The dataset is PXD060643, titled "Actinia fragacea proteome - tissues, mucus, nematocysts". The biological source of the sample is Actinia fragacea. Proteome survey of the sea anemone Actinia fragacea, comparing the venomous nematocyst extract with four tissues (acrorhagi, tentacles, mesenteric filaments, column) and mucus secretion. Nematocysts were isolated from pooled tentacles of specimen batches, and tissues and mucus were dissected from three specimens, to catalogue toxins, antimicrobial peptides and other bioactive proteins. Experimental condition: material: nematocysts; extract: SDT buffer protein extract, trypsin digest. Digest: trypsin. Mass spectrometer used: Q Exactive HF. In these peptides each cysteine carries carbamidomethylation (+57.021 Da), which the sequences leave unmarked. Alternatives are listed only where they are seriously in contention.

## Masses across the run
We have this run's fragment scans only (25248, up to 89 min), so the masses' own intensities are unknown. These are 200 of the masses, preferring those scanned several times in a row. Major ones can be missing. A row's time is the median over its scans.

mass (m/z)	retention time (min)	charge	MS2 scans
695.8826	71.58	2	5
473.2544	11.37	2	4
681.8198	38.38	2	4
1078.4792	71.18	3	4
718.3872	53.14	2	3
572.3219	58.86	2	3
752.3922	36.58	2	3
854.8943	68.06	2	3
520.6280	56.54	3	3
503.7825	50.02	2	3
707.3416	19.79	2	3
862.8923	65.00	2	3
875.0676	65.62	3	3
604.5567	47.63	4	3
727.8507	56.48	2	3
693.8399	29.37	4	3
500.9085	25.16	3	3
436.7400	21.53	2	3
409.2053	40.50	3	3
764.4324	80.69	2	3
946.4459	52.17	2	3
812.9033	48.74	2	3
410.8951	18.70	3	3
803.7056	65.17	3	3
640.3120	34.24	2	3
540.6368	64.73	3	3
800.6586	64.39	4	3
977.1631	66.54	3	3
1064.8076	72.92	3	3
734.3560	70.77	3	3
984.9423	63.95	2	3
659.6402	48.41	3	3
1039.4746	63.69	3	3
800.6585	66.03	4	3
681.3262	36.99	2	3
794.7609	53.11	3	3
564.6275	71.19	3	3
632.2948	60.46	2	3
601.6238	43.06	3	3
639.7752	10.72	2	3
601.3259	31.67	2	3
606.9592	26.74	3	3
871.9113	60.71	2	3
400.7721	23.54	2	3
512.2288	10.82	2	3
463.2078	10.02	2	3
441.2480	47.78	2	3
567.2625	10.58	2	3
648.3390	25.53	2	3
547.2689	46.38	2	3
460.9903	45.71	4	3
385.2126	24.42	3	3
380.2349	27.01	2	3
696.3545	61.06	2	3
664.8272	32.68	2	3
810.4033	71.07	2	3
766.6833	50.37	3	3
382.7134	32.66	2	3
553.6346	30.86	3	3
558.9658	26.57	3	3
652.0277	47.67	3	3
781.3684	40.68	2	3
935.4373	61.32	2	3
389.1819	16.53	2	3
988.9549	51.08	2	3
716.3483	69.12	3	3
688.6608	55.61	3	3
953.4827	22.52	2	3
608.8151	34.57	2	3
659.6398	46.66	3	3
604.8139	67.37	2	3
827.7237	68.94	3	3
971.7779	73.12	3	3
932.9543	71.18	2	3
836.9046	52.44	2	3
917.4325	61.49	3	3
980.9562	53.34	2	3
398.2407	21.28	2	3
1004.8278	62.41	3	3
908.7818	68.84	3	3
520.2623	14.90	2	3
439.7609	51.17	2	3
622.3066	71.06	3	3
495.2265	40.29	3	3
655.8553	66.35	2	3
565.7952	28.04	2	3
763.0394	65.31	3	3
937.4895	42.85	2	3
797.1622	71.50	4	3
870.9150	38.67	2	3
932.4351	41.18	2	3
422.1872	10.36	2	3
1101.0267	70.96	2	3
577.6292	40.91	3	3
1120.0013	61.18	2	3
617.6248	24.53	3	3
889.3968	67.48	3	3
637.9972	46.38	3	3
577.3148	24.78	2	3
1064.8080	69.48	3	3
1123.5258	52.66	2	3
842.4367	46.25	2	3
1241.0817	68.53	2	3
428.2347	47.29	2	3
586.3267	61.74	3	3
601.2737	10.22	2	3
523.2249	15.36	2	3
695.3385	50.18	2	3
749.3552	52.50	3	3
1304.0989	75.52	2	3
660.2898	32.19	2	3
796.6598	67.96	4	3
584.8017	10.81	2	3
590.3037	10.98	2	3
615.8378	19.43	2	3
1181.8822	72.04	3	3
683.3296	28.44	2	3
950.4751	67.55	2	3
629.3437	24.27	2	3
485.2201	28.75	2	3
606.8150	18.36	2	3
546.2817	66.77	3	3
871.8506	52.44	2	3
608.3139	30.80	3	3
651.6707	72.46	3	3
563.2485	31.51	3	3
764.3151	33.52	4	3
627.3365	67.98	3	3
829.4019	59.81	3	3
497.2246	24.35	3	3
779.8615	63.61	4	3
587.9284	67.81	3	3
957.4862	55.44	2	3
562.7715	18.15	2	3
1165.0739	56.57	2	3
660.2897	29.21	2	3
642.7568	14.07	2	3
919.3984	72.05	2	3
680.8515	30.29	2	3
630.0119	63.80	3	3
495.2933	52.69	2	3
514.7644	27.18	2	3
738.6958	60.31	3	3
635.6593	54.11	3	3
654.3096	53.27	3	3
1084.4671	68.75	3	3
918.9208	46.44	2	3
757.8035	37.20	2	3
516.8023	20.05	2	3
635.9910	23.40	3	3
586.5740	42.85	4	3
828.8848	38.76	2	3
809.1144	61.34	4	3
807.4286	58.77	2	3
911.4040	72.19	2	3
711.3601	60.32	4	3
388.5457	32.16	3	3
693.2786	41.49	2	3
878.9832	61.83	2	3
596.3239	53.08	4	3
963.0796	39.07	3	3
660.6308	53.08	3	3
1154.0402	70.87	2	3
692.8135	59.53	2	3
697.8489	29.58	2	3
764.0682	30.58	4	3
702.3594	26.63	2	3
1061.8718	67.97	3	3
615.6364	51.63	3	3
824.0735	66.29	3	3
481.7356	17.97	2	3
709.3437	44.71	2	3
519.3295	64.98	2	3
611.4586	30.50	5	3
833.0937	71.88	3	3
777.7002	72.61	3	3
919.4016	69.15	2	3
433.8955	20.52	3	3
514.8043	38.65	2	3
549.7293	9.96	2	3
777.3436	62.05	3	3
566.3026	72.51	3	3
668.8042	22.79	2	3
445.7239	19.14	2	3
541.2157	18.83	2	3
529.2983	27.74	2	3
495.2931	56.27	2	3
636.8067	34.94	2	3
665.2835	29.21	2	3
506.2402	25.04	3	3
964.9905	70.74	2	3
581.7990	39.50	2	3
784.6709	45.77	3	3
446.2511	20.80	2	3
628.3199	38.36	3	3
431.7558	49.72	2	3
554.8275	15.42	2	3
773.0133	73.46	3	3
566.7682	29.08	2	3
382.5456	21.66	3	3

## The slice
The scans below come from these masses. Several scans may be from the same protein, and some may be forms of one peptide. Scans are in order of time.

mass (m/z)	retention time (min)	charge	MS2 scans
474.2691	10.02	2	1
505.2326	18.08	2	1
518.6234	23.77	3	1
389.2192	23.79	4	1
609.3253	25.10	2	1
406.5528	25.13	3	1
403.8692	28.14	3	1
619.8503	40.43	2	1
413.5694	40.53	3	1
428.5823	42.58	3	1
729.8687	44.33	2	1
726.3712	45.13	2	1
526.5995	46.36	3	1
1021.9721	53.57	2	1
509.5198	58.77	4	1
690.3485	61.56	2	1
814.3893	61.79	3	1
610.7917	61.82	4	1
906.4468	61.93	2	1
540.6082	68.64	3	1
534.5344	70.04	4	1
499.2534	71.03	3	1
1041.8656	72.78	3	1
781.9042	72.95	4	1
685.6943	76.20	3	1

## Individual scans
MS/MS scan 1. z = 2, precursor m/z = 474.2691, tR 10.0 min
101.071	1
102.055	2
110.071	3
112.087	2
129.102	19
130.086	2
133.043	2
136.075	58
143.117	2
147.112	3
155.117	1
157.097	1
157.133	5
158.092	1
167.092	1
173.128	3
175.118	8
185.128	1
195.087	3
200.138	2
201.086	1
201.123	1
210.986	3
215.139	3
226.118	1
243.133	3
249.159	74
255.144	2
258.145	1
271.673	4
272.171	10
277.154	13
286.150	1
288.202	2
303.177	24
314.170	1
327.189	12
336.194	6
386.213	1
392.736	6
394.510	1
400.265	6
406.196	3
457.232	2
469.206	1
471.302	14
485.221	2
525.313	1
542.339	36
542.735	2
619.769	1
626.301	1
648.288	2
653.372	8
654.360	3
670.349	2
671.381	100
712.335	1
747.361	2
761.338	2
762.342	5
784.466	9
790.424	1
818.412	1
Best candidate: YIEAAKPR [0.99]
Labelled peaks: E immonium = 102.06, R-NH3 immonium = 112.09, Y immonium = 136.08, y1-NH3 = 158.09, y1 = 175.12, AK internal = 200.14, EA internal = 201.09, IE-CO internal = 215.14, IE internal = 243.13, a2 = 249.16, y2-NH3 = 255.14, y5^2 = 271.67, y2 = 272.17, b2 = 277.15, IEA internal = 314.17, y6-H2O^2 = 327.19, y6^2 = 336.19, y7^2 = 392.74, y3 = 400.27, b3 = 406.20, y4 = 471.30, y5-NH3 = 525.31, y5 = 542.34, y6-H2O = 653.37, y6-NH3 = 654.36, y6 = 671.38, y7 = 784.47

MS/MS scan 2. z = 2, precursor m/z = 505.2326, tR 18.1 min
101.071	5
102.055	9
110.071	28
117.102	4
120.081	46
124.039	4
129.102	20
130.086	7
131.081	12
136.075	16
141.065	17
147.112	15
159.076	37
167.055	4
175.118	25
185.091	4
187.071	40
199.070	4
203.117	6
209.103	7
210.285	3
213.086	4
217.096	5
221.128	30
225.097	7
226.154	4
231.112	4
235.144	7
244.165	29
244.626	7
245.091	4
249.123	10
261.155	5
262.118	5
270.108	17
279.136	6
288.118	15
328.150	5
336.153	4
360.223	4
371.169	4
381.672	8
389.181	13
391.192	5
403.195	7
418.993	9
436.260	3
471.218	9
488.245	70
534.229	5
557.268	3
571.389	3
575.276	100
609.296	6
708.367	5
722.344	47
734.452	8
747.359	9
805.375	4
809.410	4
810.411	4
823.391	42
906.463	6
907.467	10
Best candidate: GETFSPSER [0.99]
Labelled peaks: E immonium = 102.06, F immonium = 120.08, a2 = 159.08, y1 = 175.12, SP internal = 185.09, b2 = 187.07, TF-CO internal = 221.13, TF-H2O internal = 231.11, y4^2 = 244.63, TF internal = 249.12, b3-H2O = 270.11, y5-H2O^2 = 279.14, b3 = 288.12, TFS internal = 336.15, y3 = 391.19, y7-H2O^2 = 403.20, y4-NH3 = 471.22, y4 = 488.25, y5-H2O = 557.27, y5 = 575.28, y6 = 722.34, y7-H2O = 805.38, y7 = 823.39

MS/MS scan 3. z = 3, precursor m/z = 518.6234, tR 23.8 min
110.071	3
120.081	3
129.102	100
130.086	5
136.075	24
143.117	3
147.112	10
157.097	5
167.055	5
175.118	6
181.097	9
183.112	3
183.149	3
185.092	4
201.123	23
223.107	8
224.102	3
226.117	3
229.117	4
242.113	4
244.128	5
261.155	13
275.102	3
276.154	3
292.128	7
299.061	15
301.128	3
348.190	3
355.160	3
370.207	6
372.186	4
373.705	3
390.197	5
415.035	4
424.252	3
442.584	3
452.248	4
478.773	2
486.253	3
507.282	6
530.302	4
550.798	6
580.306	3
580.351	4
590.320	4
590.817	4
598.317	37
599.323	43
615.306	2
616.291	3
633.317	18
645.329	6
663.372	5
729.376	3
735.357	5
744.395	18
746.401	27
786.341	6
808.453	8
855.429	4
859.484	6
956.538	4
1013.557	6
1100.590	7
Best candidate: DLKPSGPILDKENK [0.99]
Labelled peaks: y1-H2O = 129.10, y1-NH3 = 130.09, y1 = 147.11, PS-CO internal = 157.10, PS internal = 185.09, a2 = 201.12, PSG-H2O internal = 224.10, b2 = 229.12, PSG internal = 242.11, y2-NH3 = 244.13, y2 = 261.16, b7^2 = 348.19, KPSG internal = 370.21, y3-H2O = 372.19, y6^2 = 373.71, y3 = 390.20, y12^3 = 442.58, PSGPI internal = 452.25, y8^2 = 478.77, LDKE internal = 486.25, y9^2 = 507.28, y10^2 = 550.80, b6-H2O = 580.31, y11-H2O^2 = 590.32, y11-NH3^2 = 590.82, b6 = 598.32, y11^2 = 599.32, y5-H2O = 615.31, y5-NH3 = 616.29, y5 = 633.32, y12^2 = 663.37, y6-NH3 = 729.38, y6 = 746.40, b8 = 808.45, y7 = 859.48, y8 = 956.54, y9 = 1013.56, y10 = 1100.59

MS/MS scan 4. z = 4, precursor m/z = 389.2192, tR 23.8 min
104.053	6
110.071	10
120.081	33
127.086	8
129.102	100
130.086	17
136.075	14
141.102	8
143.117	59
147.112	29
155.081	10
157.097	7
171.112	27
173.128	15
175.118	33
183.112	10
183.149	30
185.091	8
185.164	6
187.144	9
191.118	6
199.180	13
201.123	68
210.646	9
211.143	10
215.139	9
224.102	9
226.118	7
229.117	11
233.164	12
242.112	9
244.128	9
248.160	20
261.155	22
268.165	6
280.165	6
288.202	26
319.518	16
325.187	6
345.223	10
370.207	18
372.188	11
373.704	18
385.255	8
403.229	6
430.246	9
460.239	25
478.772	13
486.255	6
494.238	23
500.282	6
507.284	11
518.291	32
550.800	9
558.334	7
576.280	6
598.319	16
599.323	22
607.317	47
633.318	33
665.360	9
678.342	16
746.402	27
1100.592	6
Same neutral mass as scan 3, in a different charge state and at about the same time. The peaks in common include that scan's y5, y6, y6^2, y8^2, y9^2, y10, y10^2 and y11^2.
Best candidate: DLKPSGPILDKENK [0.99]
Labelled peaks: y1-H2O = 129.10, y1-NH3 = 130.09, y1 = 147.11, a2 = 201.12, PSG-H2O internal = 224.10, b2 = 229.12, PSG internal = 242.11, y2-NH3 = 244.13, y2 = 261.16, GPI internal = 268.17, y8^3 = 319.52, KPSG internal = 370.21, y3-H2O = 372.19, y6^2 = 373.70, y7^2 = 430.25, y8^2 = 478.77, LDKE internal = 486.26, y4-H2O = 500.28, y9^2 = 507.28, y4 = 518.29, y10^2 = 550.80, b6 = 598.32, y11^2 = 599.32, y5 = 633.32, b7-NH3 = 678.34, y6 = 746.40, y10 = 1100.59

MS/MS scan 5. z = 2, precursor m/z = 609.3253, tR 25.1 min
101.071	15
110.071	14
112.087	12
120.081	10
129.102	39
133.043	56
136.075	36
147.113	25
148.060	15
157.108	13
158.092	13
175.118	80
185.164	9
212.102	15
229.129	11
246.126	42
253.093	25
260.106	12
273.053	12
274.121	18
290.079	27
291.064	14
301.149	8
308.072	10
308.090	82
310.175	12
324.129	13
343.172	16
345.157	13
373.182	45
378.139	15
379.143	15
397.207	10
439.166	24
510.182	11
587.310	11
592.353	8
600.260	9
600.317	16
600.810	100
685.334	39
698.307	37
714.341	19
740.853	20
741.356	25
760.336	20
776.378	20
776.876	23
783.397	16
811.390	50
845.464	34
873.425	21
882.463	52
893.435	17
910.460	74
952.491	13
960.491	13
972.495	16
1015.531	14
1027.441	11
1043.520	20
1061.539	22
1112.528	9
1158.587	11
Best candidate: RTDCLNIVAR [0.99]
Labelled peaks: R-NH3 immonium = 112.09, C(cam) immonium = 133.04, y1-H2O = 157.11, y1-NH3 = 158.09, y1 = 175.12, y2-NH3 = 229.13, b3 = 373.18, prec-H2O^2 = 600.32, prec-NH3^2 = 600.81, b6 = 760.34, y7 = 845.46, b7 = 873.43, y8 = 960.49, b8 = 972.50, a9 = 1015.53, b9 = 1043.52, y9 = 1061.54

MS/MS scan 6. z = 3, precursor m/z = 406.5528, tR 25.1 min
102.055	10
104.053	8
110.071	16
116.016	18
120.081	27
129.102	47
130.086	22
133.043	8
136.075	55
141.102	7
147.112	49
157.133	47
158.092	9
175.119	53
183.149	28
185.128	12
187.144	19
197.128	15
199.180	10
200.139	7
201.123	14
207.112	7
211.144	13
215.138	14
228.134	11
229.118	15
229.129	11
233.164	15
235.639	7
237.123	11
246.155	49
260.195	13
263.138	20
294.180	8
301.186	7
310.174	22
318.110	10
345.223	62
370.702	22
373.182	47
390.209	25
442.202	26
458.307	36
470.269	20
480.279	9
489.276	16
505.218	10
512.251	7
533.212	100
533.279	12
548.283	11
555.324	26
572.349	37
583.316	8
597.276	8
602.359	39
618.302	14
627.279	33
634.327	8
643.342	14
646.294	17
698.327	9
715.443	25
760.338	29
Same neutral mass as scan 5, in a different charge state and at about the same time. Shared peaks include scan 5's b3, b6 and y1.
Best candidate: RTDCLNIVAR [0.99]
Labelled peaks: C(cam) immonium = 133.04, y1-NH3 = 158.09, y1 = 175.12, y2-NH3 = 229.13, y2 = 246.16, y3 = 345.22, b3 = 373.18, y4 = 458.31, a4 = 505.22, b4 = 533.21, y5-NH3 = 555.32, y5 = 572.35, a5 = 618.30, b5 = 646.29, b6 = 760.34

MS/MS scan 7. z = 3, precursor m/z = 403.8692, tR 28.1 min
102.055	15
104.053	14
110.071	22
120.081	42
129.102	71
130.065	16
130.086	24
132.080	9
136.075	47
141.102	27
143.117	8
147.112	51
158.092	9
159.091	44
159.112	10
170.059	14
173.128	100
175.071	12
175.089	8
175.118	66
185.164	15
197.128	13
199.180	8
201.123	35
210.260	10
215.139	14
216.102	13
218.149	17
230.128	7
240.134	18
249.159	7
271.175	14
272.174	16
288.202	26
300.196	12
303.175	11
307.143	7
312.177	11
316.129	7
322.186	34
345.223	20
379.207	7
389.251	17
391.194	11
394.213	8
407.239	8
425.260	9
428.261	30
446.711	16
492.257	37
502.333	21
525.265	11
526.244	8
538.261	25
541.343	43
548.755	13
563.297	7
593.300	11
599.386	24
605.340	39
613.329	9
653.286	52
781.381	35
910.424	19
Best candidate: LWEKDSEFR [0.99]
Labelled peaks: E immonium = 102.06, F immonium = 120.08, y1-NH3 = 158.09, W immonium = 159.09, y1 = 175.12, a2 = 272.17, y2 = 322.19, y6^2 = 391.19, y7-H2O^2 = 446.71, y4 = 538.26, y8^2 = 548.76, y5 = 653.29, y6 = 781.38, y7 = 910.42
Probably co-isolated: KELGNAPLTIR (3+), giving y2 = 288.20, y3 = 389.25, y4 = 502.33, y5 = 599.39, b6 = 613.33

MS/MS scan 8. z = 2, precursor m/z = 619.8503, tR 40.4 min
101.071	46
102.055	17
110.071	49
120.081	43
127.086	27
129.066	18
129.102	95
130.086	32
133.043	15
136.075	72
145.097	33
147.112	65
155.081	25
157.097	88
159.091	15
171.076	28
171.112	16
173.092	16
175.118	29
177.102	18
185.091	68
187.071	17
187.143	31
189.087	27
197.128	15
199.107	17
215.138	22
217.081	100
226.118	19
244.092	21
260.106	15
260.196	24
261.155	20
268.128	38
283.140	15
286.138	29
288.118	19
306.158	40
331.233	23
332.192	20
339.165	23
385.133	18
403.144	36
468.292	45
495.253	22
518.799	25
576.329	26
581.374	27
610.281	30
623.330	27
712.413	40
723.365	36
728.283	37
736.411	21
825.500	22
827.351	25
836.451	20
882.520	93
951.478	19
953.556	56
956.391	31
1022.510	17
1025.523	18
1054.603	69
Best candidate: SPTAGLMLHALK [0.99]
Labelled peaks: H immonium = 110.07, y1-H2O = 129.10, y1-NH3 = 130.09, y1 = 147.11, a2 = 157.10, b2 = 185.09, y2 = 260.20, b3-H2O = 268.13, b3 = 286.14, y3 = 331.23, b4-H2O = 339.17, y4 = 468.29, y10-H2O^2 = 518.80, y11^2 = 576.33, y5 = 581.37, y6 = 712.41, y7 = 825.50, y8 = 882.52, y9 = 953.56, y10 = 1054.60

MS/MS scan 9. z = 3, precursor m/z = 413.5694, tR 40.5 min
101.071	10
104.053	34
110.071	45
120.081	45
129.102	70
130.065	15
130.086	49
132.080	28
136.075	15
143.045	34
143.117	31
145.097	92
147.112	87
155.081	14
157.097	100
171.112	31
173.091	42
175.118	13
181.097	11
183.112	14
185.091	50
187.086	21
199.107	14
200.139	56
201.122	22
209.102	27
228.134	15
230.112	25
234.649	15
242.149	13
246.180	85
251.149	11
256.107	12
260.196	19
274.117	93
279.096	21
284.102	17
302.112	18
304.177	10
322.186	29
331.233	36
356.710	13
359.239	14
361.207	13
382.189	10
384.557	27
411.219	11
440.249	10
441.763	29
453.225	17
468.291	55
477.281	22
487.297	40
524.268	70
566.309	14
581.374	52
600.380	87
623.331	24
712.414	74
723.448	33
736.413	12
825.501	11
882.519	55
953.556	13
The same neutral mass as scan 8, in a different charge state and at about the same time. The peaks in common include scan 8's y2, y3, y4, y5, y6, y7, y8 and y9.
Best candidate: SPTAGLMLHALK [0.99]
Labelled peaks: M immonium = 104.05, H immonium = 110.07, y1-H2O = 129.10, y1-NH3 = 130.09, y1 = 147.11, a2 = 157.10, b2 = 185.09, TAG internal = 230.11, y4^2 = 234.65, AGL internal = 242.15, y2 = 260.20, LHA internal = 322.19, y3 = 331.23, y6^2 = 356.71, MLH internal = 382.19, y11^3 = 384.56, PTAGL internal = 440.25, y8^2 = 441.76, MLHA internal = 453.23, y4 = 468.29, y9^2 = 477.28, y5 = 581.37, y6 = 712.41, y7 = 825.50, y8 = 882.52, y9 = 953.56

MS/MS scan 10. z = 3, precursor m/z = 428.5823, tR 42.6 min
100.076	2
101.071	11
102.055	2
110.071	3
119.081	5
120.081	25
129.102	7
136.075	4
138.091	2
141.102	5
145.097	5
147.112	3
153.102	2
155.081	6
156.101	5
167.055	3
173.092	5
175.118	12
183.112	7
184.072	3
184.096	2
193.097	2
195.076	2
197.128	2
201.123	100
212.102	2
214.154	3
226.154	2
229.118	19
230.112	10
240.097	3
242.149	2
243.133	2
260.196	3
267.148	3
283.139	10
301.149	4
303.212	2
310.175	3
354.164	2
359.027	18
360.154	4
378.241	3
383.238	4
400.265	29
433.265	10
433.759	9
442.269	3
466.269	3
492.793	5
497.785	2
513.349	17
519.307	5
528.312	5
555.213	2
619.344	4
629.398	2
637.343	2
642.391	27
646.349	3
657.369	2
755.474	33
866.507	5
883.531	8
Best candidate: DLATQLEIPKR [0.99]
Labelled peaks: Q immonium = 101.07, E immonium = 102.06, AT-CO internal = 145.10, AT-H2O internal = 155.08, AT internal = 173.09, y1 = 175.12, a2 = 201.12, TQ-H2O internal = 212.10, QL-CO internal = 214.15, PK internal = 226.15, b2 = 229.12, TQ internal = 230.11, QL internal = 242.15, LE internal = 243.13, ATQ-H2O internal = 283.14, ATQ internal = 301.15, y2 = 303.21, y6^2 = 378.24, y3-NH3 = 383.24, y3 = 400.27, y7-H2O^2 = 433.27, y7-NH3^2 = 433.76, y7^2 = 442.27, y8^2 = 492.79, y4 = 513.35, y9-H2O^2 = 519.31, y9^2 = 528.31, y5 = 642.39, y6 = 755.47, y7-NH3 = 866.51, y7 = 883.53

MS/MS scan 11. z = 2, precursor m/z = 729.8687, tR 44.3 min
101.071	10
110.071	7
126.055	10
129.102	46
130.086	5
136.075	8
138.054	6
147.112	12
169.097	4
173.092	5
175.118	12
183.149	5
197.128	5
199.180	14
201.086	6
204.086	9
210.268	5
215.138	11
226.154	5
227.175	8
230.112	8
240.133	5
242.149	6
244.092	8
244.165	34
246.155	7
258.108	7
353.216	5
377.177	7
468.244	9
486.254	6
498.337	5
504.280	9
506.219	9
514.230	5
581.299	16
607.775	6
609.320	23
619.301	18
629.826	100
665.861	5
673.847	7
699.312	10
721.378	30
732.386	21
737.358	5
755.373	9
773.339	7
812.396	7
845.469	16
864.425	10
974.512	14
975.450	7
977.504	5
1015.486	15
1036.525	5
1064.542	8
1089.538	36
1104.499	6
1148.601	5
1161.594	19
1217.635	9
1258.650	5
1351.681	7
Best candidate: ILQEYINAGYM(ox)K [0.90]
Labelled peaks: Q immonium = 101.07, y1-H2O = 129.10, y1-NH3 = 130.09, Y immonium = 136.08, y1 = 147.11, a2 = 199.18, b2 = 227.18, y4 = 514.23, y10-H2O^2 = 607.78, y6 = 699.31, y7 = 812.40, y8 = 975.45, y9 = 1104.50

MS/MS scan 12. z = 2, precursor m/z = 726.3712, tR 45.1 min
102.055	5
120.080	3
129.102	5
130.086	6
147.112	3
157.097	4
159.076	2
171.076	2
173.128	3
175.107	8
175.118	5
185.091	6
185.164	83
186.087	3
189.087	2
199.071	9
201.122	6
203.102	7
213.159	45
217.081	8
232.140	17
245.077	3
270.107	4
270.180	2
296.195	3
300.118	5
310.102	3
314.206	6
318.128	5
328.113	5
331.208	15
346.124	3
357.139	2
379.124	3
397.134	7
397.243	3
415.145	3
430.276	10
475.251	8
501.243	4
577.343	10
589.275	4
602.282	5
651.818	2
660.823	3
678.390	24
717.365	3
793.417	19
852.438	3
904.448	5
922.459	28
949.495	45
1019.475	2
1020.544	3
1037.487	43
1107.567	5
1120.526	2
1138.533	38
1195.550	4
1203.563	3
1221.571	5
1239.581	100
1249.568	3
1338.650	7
Best candidate: IVTTDEDTFVVGR [0.99]
Labelled peaks: E immonium = 102.06, F immonium = 120.08, VG-CO internal = 129.10, VG internal = 157.10, VT-CO internal = 173.13, TT-CO internal = 175.11, y1 = 175.12, TT-H2O internal = 185.09, a2 = 185.16, VT internal = 201.12, TT internal = 203.10, b2 = 213.16, y2 = 232.14, DE internal = 245.08, b3-H2O = 296.20, TTD-H2O internal = 300.12, b3 = 314.21, TTD internal = 318.13, y3 = 331.21, b4-H2O = 397.24, y4 = 430.28, y5 = 577.34, y12-H2O^2 = 660.82, y6 = 678.39, prec-H2O^2 = 717.37, y7 = 793.42, y8-H2O = 904.45, y8 = 922.46, y9-H2O = 1019.48, y9 = 1037.49, y10-H2O = 1120.53, y10 = 1138.53, y11-H2O = 1221.57, y11 = 1239.58, y12 = 1338.65
Probably co-isolated: ESESAPGDFSLSVK (2+), giving y1 = 147.11, b2 = 217.08, b3 = 346.12, y8 = 852.44, y9 = 949.50, y11 = 1107.57

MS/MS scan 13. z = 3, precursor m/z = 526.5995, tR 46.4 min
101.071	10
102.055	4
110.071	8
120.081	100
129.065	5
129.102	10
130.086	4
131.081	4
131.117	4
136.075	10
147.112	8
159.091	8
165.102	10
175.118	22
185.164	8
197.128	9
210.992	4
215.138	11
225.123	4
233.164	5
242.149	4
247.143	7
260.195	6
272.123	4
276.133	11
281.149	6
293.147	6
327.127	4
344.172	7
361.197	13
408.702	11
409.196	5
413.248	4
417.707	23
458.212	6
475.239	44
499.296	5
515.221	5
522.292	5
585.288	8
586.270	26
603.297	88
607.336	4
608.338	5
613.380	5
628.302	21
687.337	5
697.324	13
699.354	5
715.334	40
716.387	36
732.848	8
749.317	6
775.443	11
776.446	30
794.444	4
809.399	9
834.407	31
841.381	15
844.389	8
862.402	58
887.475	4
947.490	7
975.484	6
Best candidate: LNREDSFLQNWR [0.99]
Labelled peaks: Q immonium = 101.07, E immonium = 102.06, F immonium = 120.08, W immonium = 159.09, y1 = 175.12, LQ internal = 242.15, y2-NH3 = 344.17, y2 = 361.20, y3-NH3 = 458.21, y3 = 475.24, NRED internal = 515.22, y4-H2O = 585.29, y4-NH3 = 586.27, y4 = 603.30, b5 = 628.30, a6 = 687.34, b6-H2O = 697.32, y5-NH3 = 699.35, b6 = 715.33, y5 = 716.39, y11^2 = 732.85, a7 = 834.41, b7-H2O = 844.39, b7 = 862.40, a8 = 947.49, b8 = 975.48

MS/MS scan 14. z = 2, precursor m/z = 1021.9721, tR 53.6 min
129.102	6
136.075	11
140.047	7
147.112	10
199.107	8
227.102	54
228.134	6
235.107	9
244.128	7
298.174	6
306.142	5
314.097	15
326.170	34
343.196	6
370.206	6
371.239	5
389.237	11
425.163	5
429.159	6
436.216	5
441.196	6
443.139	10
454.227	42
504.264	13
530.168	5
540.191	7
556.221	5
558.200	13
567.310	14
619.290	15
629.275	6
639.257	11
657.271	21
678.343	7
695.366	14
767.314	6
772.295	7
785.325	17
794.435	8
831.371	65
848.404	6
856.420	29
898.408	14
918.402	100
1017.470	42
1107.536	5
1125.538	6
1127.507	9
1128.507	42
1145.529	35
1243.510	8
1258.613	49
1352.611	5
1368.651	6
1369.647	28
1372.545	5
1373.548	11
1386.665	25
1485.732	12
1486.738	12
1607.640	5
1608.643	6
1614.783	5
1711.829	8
Best candidate: unassigned

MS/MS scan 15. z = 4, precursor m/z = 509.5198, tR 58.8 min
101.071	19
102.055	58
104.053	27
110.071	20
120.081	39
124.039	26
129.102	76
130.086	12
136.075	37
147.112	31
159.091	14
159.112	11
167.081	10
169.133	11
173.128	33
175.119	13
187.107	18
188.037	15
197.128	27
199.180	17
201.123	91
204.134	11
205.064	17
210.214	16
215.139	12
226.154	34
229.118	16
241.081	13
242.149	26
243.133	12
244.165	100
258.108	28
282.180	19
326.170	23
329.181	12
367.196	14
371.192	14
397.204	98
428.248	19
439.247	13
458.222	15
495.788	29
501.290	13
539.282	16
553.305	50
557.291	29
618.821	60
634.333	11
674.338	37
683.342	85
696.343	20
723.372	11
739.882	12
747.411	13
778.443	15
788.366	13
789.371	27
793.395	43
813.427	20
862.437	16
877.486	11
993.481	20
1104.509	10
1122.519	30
Best candidate: VSIQEIEMDIYRGEKPK [0.99]
Labelled peaks: Q immonium = 101.07, E immonium = 102.06, M immonium = 104.05, y1-H2O = 129.10, y1-NH3 = 130.09, Y immonium = 136.08, y1 = 147.11, a2 = 159.11, b2 = 187.11, y2-H2O = 226.15, y4-H2O^2 = 242.15, y2 = 244.17, b3-H2O = 282.18, SIQ internal = 329.18, IQE internal = 371.19, b4 = 428.25, y7^2 = 439.25, SIQE internal = 458.22, y8^2 = 495.79, b5-H2O = 539.28, y9^2 = 553.31, b5 = 557.29, y10^2 = 618.82, y11-H2O^2 = 674.34, y11^2 = 683.34, y12^2 = 739.88, y7 = 877.49

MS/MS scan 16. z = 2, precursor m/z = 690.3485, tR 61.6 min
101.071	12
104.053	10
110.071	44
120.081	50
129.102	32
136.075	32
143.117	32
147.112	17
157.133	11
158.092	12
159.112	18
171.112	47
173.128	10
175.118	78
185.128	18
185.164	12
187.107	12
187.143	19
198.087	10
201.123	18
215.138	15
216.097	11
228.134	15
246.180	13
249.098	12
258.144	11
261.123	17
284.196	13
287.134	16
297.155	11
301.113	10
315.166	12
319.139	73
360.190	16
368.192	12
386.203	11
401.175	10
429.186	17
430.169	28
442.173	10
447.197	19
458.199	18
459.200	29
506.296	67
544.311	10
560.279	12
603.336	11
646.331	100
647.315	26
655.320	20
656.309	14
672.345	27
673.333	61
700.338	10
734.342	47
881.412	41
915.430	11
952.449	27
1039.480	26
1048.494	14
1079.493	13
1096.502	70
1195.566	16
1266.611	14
Best candidate: LGIGSAFSSIQHY [0.99]
Labelled peaks: Q immonium = 101.07, H immonium = 110.07, F immonium = 120.08, Y immonium = 136.08, a2 = 143.12, b2 = 171.11, SI-CO internal = 173.13, GSA-H2O internal = 198.09, SI internal = 201.12, GSA internal = 216.10, GIG internal = 228.13, IGS internal = 258.14, b3 = 284.20, GIGS internal = 315.17, y2 = 319.14, y3-H2O = 429.19, y3-NH3 = 430.17, y3 = 447.20, y4 = 560.28, y5 = 647.32, y6 = 734.34, y7 = 881.41, y8 = 952.45, y9 = 1039.48, y10 = 1096.50, y12 = 1266.61

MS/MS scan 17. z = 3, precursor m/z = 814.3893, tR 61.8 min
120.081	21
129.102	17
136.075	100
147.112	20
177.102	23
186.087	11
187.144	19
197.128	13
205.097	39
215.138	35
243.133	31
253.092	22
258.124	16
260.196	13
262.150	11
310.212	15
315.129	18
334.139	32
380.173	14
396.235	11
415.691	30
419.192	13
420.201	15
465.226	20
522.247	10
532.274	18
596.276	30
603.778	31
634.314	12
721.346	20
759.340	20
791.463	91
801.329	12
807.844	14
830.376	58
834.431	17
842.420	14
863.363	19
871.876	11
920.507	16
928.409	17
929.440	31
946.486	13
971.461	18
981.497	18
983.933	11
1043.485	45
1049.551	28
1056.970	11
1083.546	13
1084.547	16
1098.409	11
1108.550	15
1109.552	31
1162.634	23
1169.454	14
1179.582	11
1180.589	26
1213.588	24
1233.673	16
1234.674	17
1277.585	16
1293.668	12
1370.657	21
Best candidate: LTIEQLQNAFLACHHEDMNR as its M+1 isotope [0.90]
Labelled peaks: F immonium = 120.08, a2 = 187.14, b2-H2O = 197.13, b2 = 215.14, b3-H2O = 310.21, y3 = 420.20, y6 = 801.33, y13^2 = 807.84, y14-NH3^2 = 863.36, y14^2 = 871.88, y15^2 = 928.41, y16-NH3^2 = 983.93, y17^2 = 1056.97, y8 = 1098.41, y9 = 1169.45

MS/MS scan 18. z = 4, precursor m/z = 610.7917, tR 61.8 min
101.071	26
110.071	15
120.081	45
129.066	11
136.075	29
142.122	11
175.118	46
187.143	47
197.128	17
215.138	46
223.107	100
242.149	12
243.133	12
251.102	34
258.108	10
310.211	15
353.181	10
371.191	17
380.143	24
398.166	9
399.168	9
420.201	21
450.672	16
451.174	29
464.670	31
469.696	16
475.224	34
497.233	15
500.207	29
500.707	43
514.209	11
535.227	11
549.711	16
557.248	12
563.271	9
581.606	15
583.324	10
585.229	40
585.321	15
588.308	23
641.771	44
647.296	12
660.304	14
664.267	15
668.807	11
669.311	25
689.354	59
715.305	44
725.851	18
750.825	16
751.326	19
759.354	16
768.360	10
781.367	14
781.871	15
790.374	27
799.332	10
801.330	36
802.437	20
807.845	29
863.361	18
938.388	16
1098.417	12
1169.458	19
Best candidate: LTIEQLQNAFLACHHEDMNR [0.99]
Labelled peaks: Q immonium = 101.07, H immonium = 110.07, F immonium = 120.08, y1 = 175.12, a2 = 187.14, b2-H2O = 197.13, b2 = 215.14, QL internal = 242.15, IE internal = 243.13, EQ internal = 258.11, b3-H2O = 310.21, IEQ-H2O internal = 353.18, IEQ internal = 371.19, y3 = 420.20, y7^2 = 469.70, y4 = 535.23, y8^2 = 549.71, y9^2 = 585.23, b5 = 585.32, y10^2 = 641.77, y5 = 664.27, y11^2 = 715.31, y12^2 = 750.83, y12^2+i = 751.33, y13-NH3^2 = 799.33, y6 = 801.33, y13^2 = 807.85, y14-NH3^2 = 863.36, y7 = 938.39, y8 = 1098.42, y9 = 1169.46

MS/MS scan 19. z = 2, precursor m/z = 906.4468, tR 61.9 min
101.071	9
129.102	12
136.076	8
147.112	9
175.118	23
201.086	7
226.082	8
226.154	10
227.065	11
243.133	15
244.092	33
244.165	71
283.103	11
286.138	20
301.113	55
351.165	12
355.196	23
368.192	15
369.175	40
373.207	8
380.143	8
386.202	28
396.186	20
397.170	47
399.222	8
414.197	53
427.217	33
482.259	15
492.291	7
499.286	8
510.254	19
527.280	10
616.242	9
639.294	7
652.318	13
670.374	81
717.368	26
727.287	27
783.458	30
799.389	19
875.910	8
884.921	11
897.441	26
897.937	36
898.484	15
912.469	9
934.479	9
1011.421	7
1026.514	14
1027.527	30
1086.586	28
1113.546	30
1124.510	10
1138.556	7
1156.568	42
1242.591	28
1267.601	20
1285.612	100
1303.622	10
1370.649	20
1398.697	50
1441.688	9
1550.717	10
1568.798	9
Best candidate: QDGLIEEEDIPSLEPK [0.99]
Labelled peaks: a1 = 101.07, y1-H2O = 129.10, y1 = 147.11, b2-H2O = 226.08, y2-H2O = 226.15, b2-NH3 = 227.07, IE internal = 243.13, b2 = 244.09, y2 = 244.17, b3-H2O = 283.10, DGL internal = 286.14, b3 = 301.11, y3-H2O = 355.20, y3 = 373.21, a4 = 386.20, b4-H2O = 396.19, b4-NH3 = 397.17, DGLI internal = 399.22, b4 = 414.20, PSLE internal = 427.22, a5 = 499.29, b5-NH3 = 510.25, b5 = 527.28, b6-NH3 = 639.29, y6 = 670.37, y7 = 783.46, prec-H2O^2 = 897.44, prec-NH3^2 = 897.94, y8 = 898.48, b9-H2O = 1011.42, y9 = 1027.53, b10-H2O = 1124.51, y10-H2O = 1138.56, y10 = 1156.57, y11-H2O = 1267.60, y11 = 1285.61, y12 = 1398.70, b14-H2O = 1550.72, y14 = 1568.80

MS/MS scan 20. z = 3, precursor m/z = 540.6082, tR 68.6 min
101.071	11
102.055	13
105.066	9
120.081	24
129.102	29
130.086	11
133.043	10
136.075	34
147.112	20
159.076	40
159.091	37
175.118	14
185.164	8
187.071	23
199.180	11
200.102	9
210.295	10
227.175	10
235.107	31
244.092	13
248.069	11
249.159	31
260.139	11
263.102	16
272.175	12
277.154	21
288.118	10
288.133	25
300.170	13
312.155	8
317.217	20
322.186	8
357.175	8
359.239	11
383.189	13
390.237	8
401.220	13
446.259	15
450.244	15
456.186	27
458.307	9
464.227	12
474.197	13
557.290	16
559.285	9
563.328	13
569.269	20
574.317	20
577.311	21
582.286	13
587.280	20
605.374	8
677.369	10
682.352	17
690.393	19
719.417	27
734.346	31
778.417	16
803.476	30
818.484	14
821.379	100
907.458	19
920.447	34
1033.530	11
Best candidate: DATWLLVSCQEGLK [0.99]
Labelled peaks: Q immonium = 101.07, E immonium = 102.06, y1-H2O = 129.10, y1-NH3 = 130.09, C(cam) immonium = 133.04, y1 = 147.11, a2 = 159.08, W immonium = 159.09, b2 = 187.07, LL-CO internal = 199.18, LL internal = 227.18, SC internal = 248.07, TW-CO internal = 260.14, WL-CO internal = 272.18, b3 = 288.12, TW internal = 288.13, WL internal = 300.17, y3 = 317.22, y4 = 446.26, b4-H2O = 456.19, b4 = 474.20, y5-NH3 = 557.29, a5 = 559.29, b5-H2O = 569.27, y5 = 574.32, b5 = 587.28, b6-H2O = 682.35, y6 = 734.35, y7 = 821.38, y8 = 920.45, y9 = 1033.53

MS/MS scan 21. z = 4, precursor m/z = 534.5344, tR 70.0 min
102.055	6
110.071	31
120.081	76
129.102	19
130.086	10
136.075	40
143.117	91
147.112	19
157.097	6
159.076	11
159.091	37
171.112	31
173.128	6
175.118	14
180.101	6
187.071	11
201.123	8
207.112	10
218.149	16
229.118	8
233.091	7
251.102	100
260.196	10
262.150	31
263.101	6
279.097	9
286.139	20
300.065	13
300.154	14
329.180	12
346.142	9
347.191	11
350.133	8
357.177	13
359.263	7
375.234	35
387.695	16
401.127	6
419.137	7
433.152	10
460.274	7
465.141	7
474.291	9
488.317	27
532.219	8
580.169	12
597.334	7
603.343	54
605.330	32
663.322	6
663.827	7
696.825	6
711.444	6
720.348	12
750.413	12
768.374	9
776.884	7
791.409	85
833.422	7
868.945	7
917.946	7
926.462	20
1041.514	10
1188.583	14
Best candidate: IGIDALLNHFDVTEHIEAK [0.99]
Labelled peaks: E immonium = 102.06, H immonium = 110.07, F immonium = 120.08, y1-H2O = 129.10, y1-NH3 = 130.09, a2 = 143.12, y1 = 147.11, b2 = 171.11, y2-NH3 = 201.12, y2 = 218.15, GID internal = 286.14, IDA internal = 300.15, y3-H2O = 329.18, y3 = 347.19, GIDA internal = 357.18, y4 = 460.27, y5 = 597.33, y11^2 = 663.32, y11^2+i = 663.83, y12^2 = 720.35, y13-NH3^2 = 768.37, y13^2 = 776.88, y14^2 = 833.42, y15^2 = 868.95, y16-NH3^2 = 917.95, y16^2 = 926.46, y9 = 1041.51, y10 = 1188.58
Probably co-isolated: DYWMDVLK (2+), giving y2 = 260.20, b2 = 279.10, y3 = 359.26, y4 = 474.29, y5 = 605.33, y6 = 791.41

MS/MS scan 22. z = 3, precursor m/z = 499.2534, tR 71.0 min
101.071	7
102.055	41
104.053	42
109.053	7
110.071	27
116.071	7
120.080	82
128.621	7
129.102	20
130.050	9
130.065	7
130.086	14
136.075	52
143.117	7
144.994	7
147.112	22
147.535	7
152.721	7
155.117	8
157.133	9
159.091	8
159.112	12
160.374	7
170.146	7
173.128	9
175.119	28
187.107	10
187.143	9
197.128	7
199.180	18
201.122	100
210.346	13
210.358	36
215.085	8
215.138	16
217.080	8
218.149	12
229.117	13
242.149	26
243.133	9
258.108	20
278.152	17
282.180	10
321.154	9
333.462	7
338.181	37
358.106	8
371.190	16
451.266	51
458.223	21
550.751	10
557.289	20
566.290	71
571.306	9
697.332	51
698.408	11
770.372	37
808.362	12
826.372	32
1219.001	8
Relative to scan 15, this peptide measures about 539.31 Da lighter. Shared peaks include scan 15's b2 and b5. Shifted by that mass: scan 15's y7 to 338.18 (y2 here).
Best candidate: VSIQEIEMDIYR [0.99]
Labelled peaks: Q immonium = 101.07, E immonium = 102.06, M immonium = 104.05, Y immonium = 136.08, a2 = 159.11, y1 = 175.12, b2 = 187.11, b3-H2O = 282.18, y2-NH3 = 321.15, y2 = 338.18, IQE internal = 371.19, y3 = 451.27, SIQE internal = 458.22, b5 = 557.29, y4 = 566.29, y5 = 697.33, y6-H2O = 808.36, y6 = 826.37

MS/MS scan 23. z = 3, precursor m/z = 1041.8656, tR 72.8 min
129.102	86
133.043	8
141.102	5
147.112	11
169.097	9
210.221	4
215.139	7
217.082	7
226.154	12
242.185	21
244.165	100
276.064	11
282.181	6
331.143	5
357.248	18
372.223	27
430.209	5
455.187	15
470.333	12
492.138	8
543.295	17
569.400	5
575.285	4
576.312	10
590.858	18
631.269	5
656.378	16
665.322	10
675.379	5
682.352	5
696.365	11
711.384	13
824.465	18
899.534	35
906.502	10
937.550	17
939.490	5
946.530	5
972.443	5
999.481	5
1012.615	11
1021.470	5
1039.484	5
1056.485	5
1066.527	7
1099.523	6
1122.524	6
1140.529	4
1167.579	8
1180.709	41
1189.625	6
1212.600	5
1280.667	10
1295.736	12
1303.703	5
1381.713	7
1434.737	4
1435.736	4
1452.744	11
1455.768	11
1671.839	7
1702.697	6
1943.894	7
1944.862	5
Best candidate: LKPGGNEPICTLTASECDPAIGCLVLIPK [0.99]
Labelled peaks: y1-H2O = 129.10, C(cam) immonium = 133.04, PA-CO internal = 141.10, y1 = 147.11, PA internal = 169.10, TL internal = 215.14, SE internal = 217.08, y2-H2O = 226.15, b2 = 242.19, y2 = 244.17, CD internal = 276.06, PAI internal = 282.18, IGC internal = 331.14, y3 = 357.25, GCLV internal = 430.21, PGGNE internal = 455.19, y4 = 470.33, SECD internal = 492.14, y5 = 569.40, b11-H2O^2 = 575.29, y11^2 = 590.86, b13-H2O^2 = 682.35, b7 = 696.37, y8 = 899.53, b9 = 906.50, b18^2 = 972.44, y9 = 1012.62, b20^2 = 1056.49, b10 = 1066.53, b11 = 1167.58, y11 = 1180.71, b12 = 1280.67, y12 = 1295.74, b13 = 1381.71, b14-H2O = 1434.74, b14-H2O+i = 1435.74, b14 = 1452.74, y13 = 1455.77, y15 = 1671.84

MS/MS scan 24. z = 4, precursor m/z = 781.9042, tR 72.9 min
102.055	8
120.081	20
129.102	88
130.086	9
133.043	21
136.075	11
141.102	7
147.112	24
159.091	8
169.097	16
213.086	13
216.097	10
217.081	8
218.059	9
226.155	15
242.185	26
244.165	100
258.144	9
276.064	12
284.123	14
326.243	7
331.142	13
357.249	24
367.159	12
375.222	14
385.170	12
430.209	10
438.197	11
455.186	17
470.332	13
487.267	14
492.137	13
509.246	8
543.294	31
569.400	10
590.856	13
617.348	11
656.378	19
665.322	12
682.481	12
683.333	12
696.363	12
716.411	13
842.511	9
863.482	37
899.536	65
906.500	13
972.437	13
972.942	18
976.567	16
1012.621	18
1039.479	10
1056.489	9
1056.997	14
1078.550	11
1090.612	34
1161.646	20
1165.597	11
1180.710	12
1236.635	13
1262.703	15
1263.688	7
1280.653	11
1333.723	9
Best candidate: LKPGGNEPICTLTASECDPAIGCLVLIPK as its M+1 isotope [0.99]
Labelled peaks: E immonium = 102.06, y1-H2O = 129.10, y1-NH3 = 130.09, C(cam) immonium = 133.04, y1 = 147.11, y2-H2O = 226.16, b2 = 242.19, y2 = 244.17, DPA internal = 284.12, LVL internal = 326.24, IGC internal = 331.14, y3 = 357.25, GCLV internal = 430.21, PGGNE internal = 455.19, y4 = 470.33, SECD internal = 492.14, y5 = 569.40, y11^2 = 590.86, y6 = 682.48, b7 = 696.36, y7 = 842.51, y8 = 899.54, b9 = 906.50, b18^2 = 972.44, b18^2+i = 972.94, y9 = 1012.62, b20^2 = 1056.49, b20^2+i = 1057.00, y11 = 1180.71, b12 = 1280.65

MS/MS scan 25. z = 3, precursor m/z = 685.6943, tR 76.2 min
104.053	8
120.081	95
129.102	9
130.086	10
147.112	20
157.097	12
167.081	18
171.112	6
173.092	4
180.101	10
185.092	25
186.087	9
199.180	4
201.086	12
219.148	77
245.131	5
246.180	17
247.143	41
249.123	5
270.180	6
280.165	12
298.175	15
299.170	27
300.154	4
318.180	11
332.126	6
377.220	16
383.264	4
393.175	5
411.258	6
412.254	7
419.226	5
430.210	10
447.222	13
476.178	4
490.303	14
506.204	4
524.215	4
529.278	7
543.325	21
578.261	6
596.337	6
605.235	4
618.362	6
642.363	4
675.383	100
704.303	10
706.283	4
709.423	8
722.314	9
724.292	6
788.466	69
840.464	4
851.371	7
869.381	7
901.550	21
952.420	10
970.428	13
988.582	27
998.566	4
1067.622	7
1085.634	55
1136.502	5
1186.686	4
Best candidate: FVAEMGSFTPSILGQLMVK [0.99]
Labelled peaks: M immonium = 104.05, F immonium = 120.08, y1-H2O = 129.10, y1-NH3 = 130.09, y1 = 147.11, PS-CO internal = 157.10, PS-H2O internal = 167.08, VA internal = 171.11, AE-CO internal = 173.09, PS internal = 185.09, GQ internal = 186.09, AE internal = 201.09, a2 = 219.15, LM internal = 245.13, y2 = 246.18, b2 = 247.14, FT internal = 249.12, PSI-H2O internal = 280.17, PSI internal = 298.18, LGQ internal = 299.17, VAE internal = 300.15, b3 = 318.18, AEM internal = 332.13, y3 = 377.22, GSFT internal = 393.18, PSIL internal = 411.26, ILGQ internal = 412.25, a4 = 419.23, GQLM internal = 430.21, b4 = 447.22, y4 = 490.30, y10^2 = 543.33, b5 = 578.26, PSILGQ internal = 596.34, y5 = 618.36, y6 = 675.38, b7-H2O = 704.30, b7 = 722.31, y7 = 788.47, b8-H2O = 851.37, b8 = 869.38, y8 = 901.55, b9-H2O = 952.42, b9 = 970.43, y9 = 988.58, y10-H2O = 1067.62, y10 = 1085.63, b11-H2O = 1136.50, y11 = 1186.69

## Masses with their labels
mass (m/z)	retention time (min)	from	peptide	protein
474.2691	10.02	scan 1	YIEAAKPR	Uncharacterized protein LOC116294664 isoform X1 (A0A6P8HZX9)
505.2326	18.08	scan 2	GETFSPSER	Uncharacterized protein LOC116294664 isoform X1 (A0A6P8HZX9)
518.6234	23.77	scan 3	DLKPSGPILDKENK	Uncharacterized protein LOC116294664 isoform X1 (A0A6P8HZX9)
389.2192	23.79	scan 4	DLKPSGPILDKENK	Uncharacterized protein LOC116294664 isoform X1 (A0A6P8HZX9)
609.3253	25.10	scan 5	RTDCLNIVAR	Uncharacterized protein LOC116294664 isoform X1 (A0A6P8HZX9)
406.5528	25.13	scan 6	RTDCLNIVAR	Uncharacterized protein LOC116294664 isoform X1 (A0A6P8HZX9)
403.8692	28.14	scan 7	LWEKDSEFR	Uncharacterized protein LOC116294664 isoform X1 (A0A6P8HZX9)
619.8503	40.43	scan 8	SPTAGLMLHALK	Uncharacterized protein LOC116294664 isoform X1 (A0A6P8HZX9)
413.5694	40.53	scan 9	SPTAGLMLHALK	Uncharacterized protein LOC116294664 isoform X1 (A0A6P8HZX9)
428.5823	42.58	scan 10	DLATQLEIPKR	Uncharacterized protein LOC116294664 isoform X1 (A0A6P8HZX9)
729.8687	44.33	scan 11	ILQEYINAGYM(ox)K	Uncharacterized protein LOC116294664 isoform X1 (A0A6P8HZX9)
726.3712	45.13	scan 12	IVTTDEDTFVVGR	Uncharacterized protein LOC116294664 isoform X1 (A0A6P8HZX9)
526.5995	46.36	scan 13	LNREDSFLQNWR	Uncharacterized protein LOC116294664 isoform X1 (A0A6P8HZX9)
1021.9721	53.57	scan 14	no label	-
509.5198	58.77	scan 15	VSIQEIEMDIYRGEKPK	Uncharacterized protein LOC116294664 isoform X1 (A0A6P8HZX9)
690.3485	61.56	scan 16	LGIGSAFSSIQHY	Uncharacterized protein LOC116294664 isoform X1 (A0A6P8HZX9)
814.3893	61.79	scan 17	LTIEQLQNAFLACHHEDMNR as its M+1 isotope	Uncharacterized protein LOC116294664 isoform X1 (A0A6P8HZX9)
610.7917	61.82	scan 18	LTIEQLQNAFLACHHEDMNR	Uncharacterized protein LOC116294664 isoform X1 (A0A6P8HZX9)
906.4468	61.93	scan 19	QDGLIEEEDIPSLEPK	Uncharacterized protein LOC116294664 isoform X1 (A0A6P8HZX9)
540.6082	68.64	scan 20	DATWLLVSCQEGLK	Uncharacterized protein LOC116294664 isoform X1 (A0A6P8HZX9)
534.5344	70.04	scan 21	IGIDALLNHFDVTEHIEAK	Uncharacterized protein LOC116294664 isoform X1 (A0A6P8HZX9)
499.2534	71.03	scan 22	VSIQEIEMDIYR	Uncharacterized protein LOC116294664 isoform X1 (A0A6P8HZX9)
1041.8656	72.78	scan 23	LKPGGNEPICTLTASECDPAIGCLVLIPK	Uncharacterized protein LOC116294664 isoform X1 (A0A6P8HZX9)
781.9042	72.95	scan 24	LKPGGNEPICTLTASECDPAIGCLVLIPK as its M+1 isotope	Uncharacterized protein LOC116294664 isoform X1 (A0A6P8HZX9)
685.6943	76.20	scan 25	FVAEMGSFTPSILGQLMVK	Uncharacterized protein LOC116294664 isoform X1 (A0A6P8HZX9)

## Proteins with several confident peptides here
- Scans 1, 2, 3, 4, 5, 6, 7, 8, 9, 10, 11, 12, 13, 15, 16, 17, 18, 19, 20, 21, 22, 23, 24 and 25: 19 peptides of Uncharacterized protein LOC116294664 isoform X1 (LOC116294664, A0A6P8HZX9, Actinia tenebrosa). These scans cover residues 11-39, 48-60, 111-124, 170-182, 187-200, 268-284, 303-311, 351-359, 363-402, 406-424, 433-443, 499-529, 537-552, 557-568 and 588-597 of its 626 residues.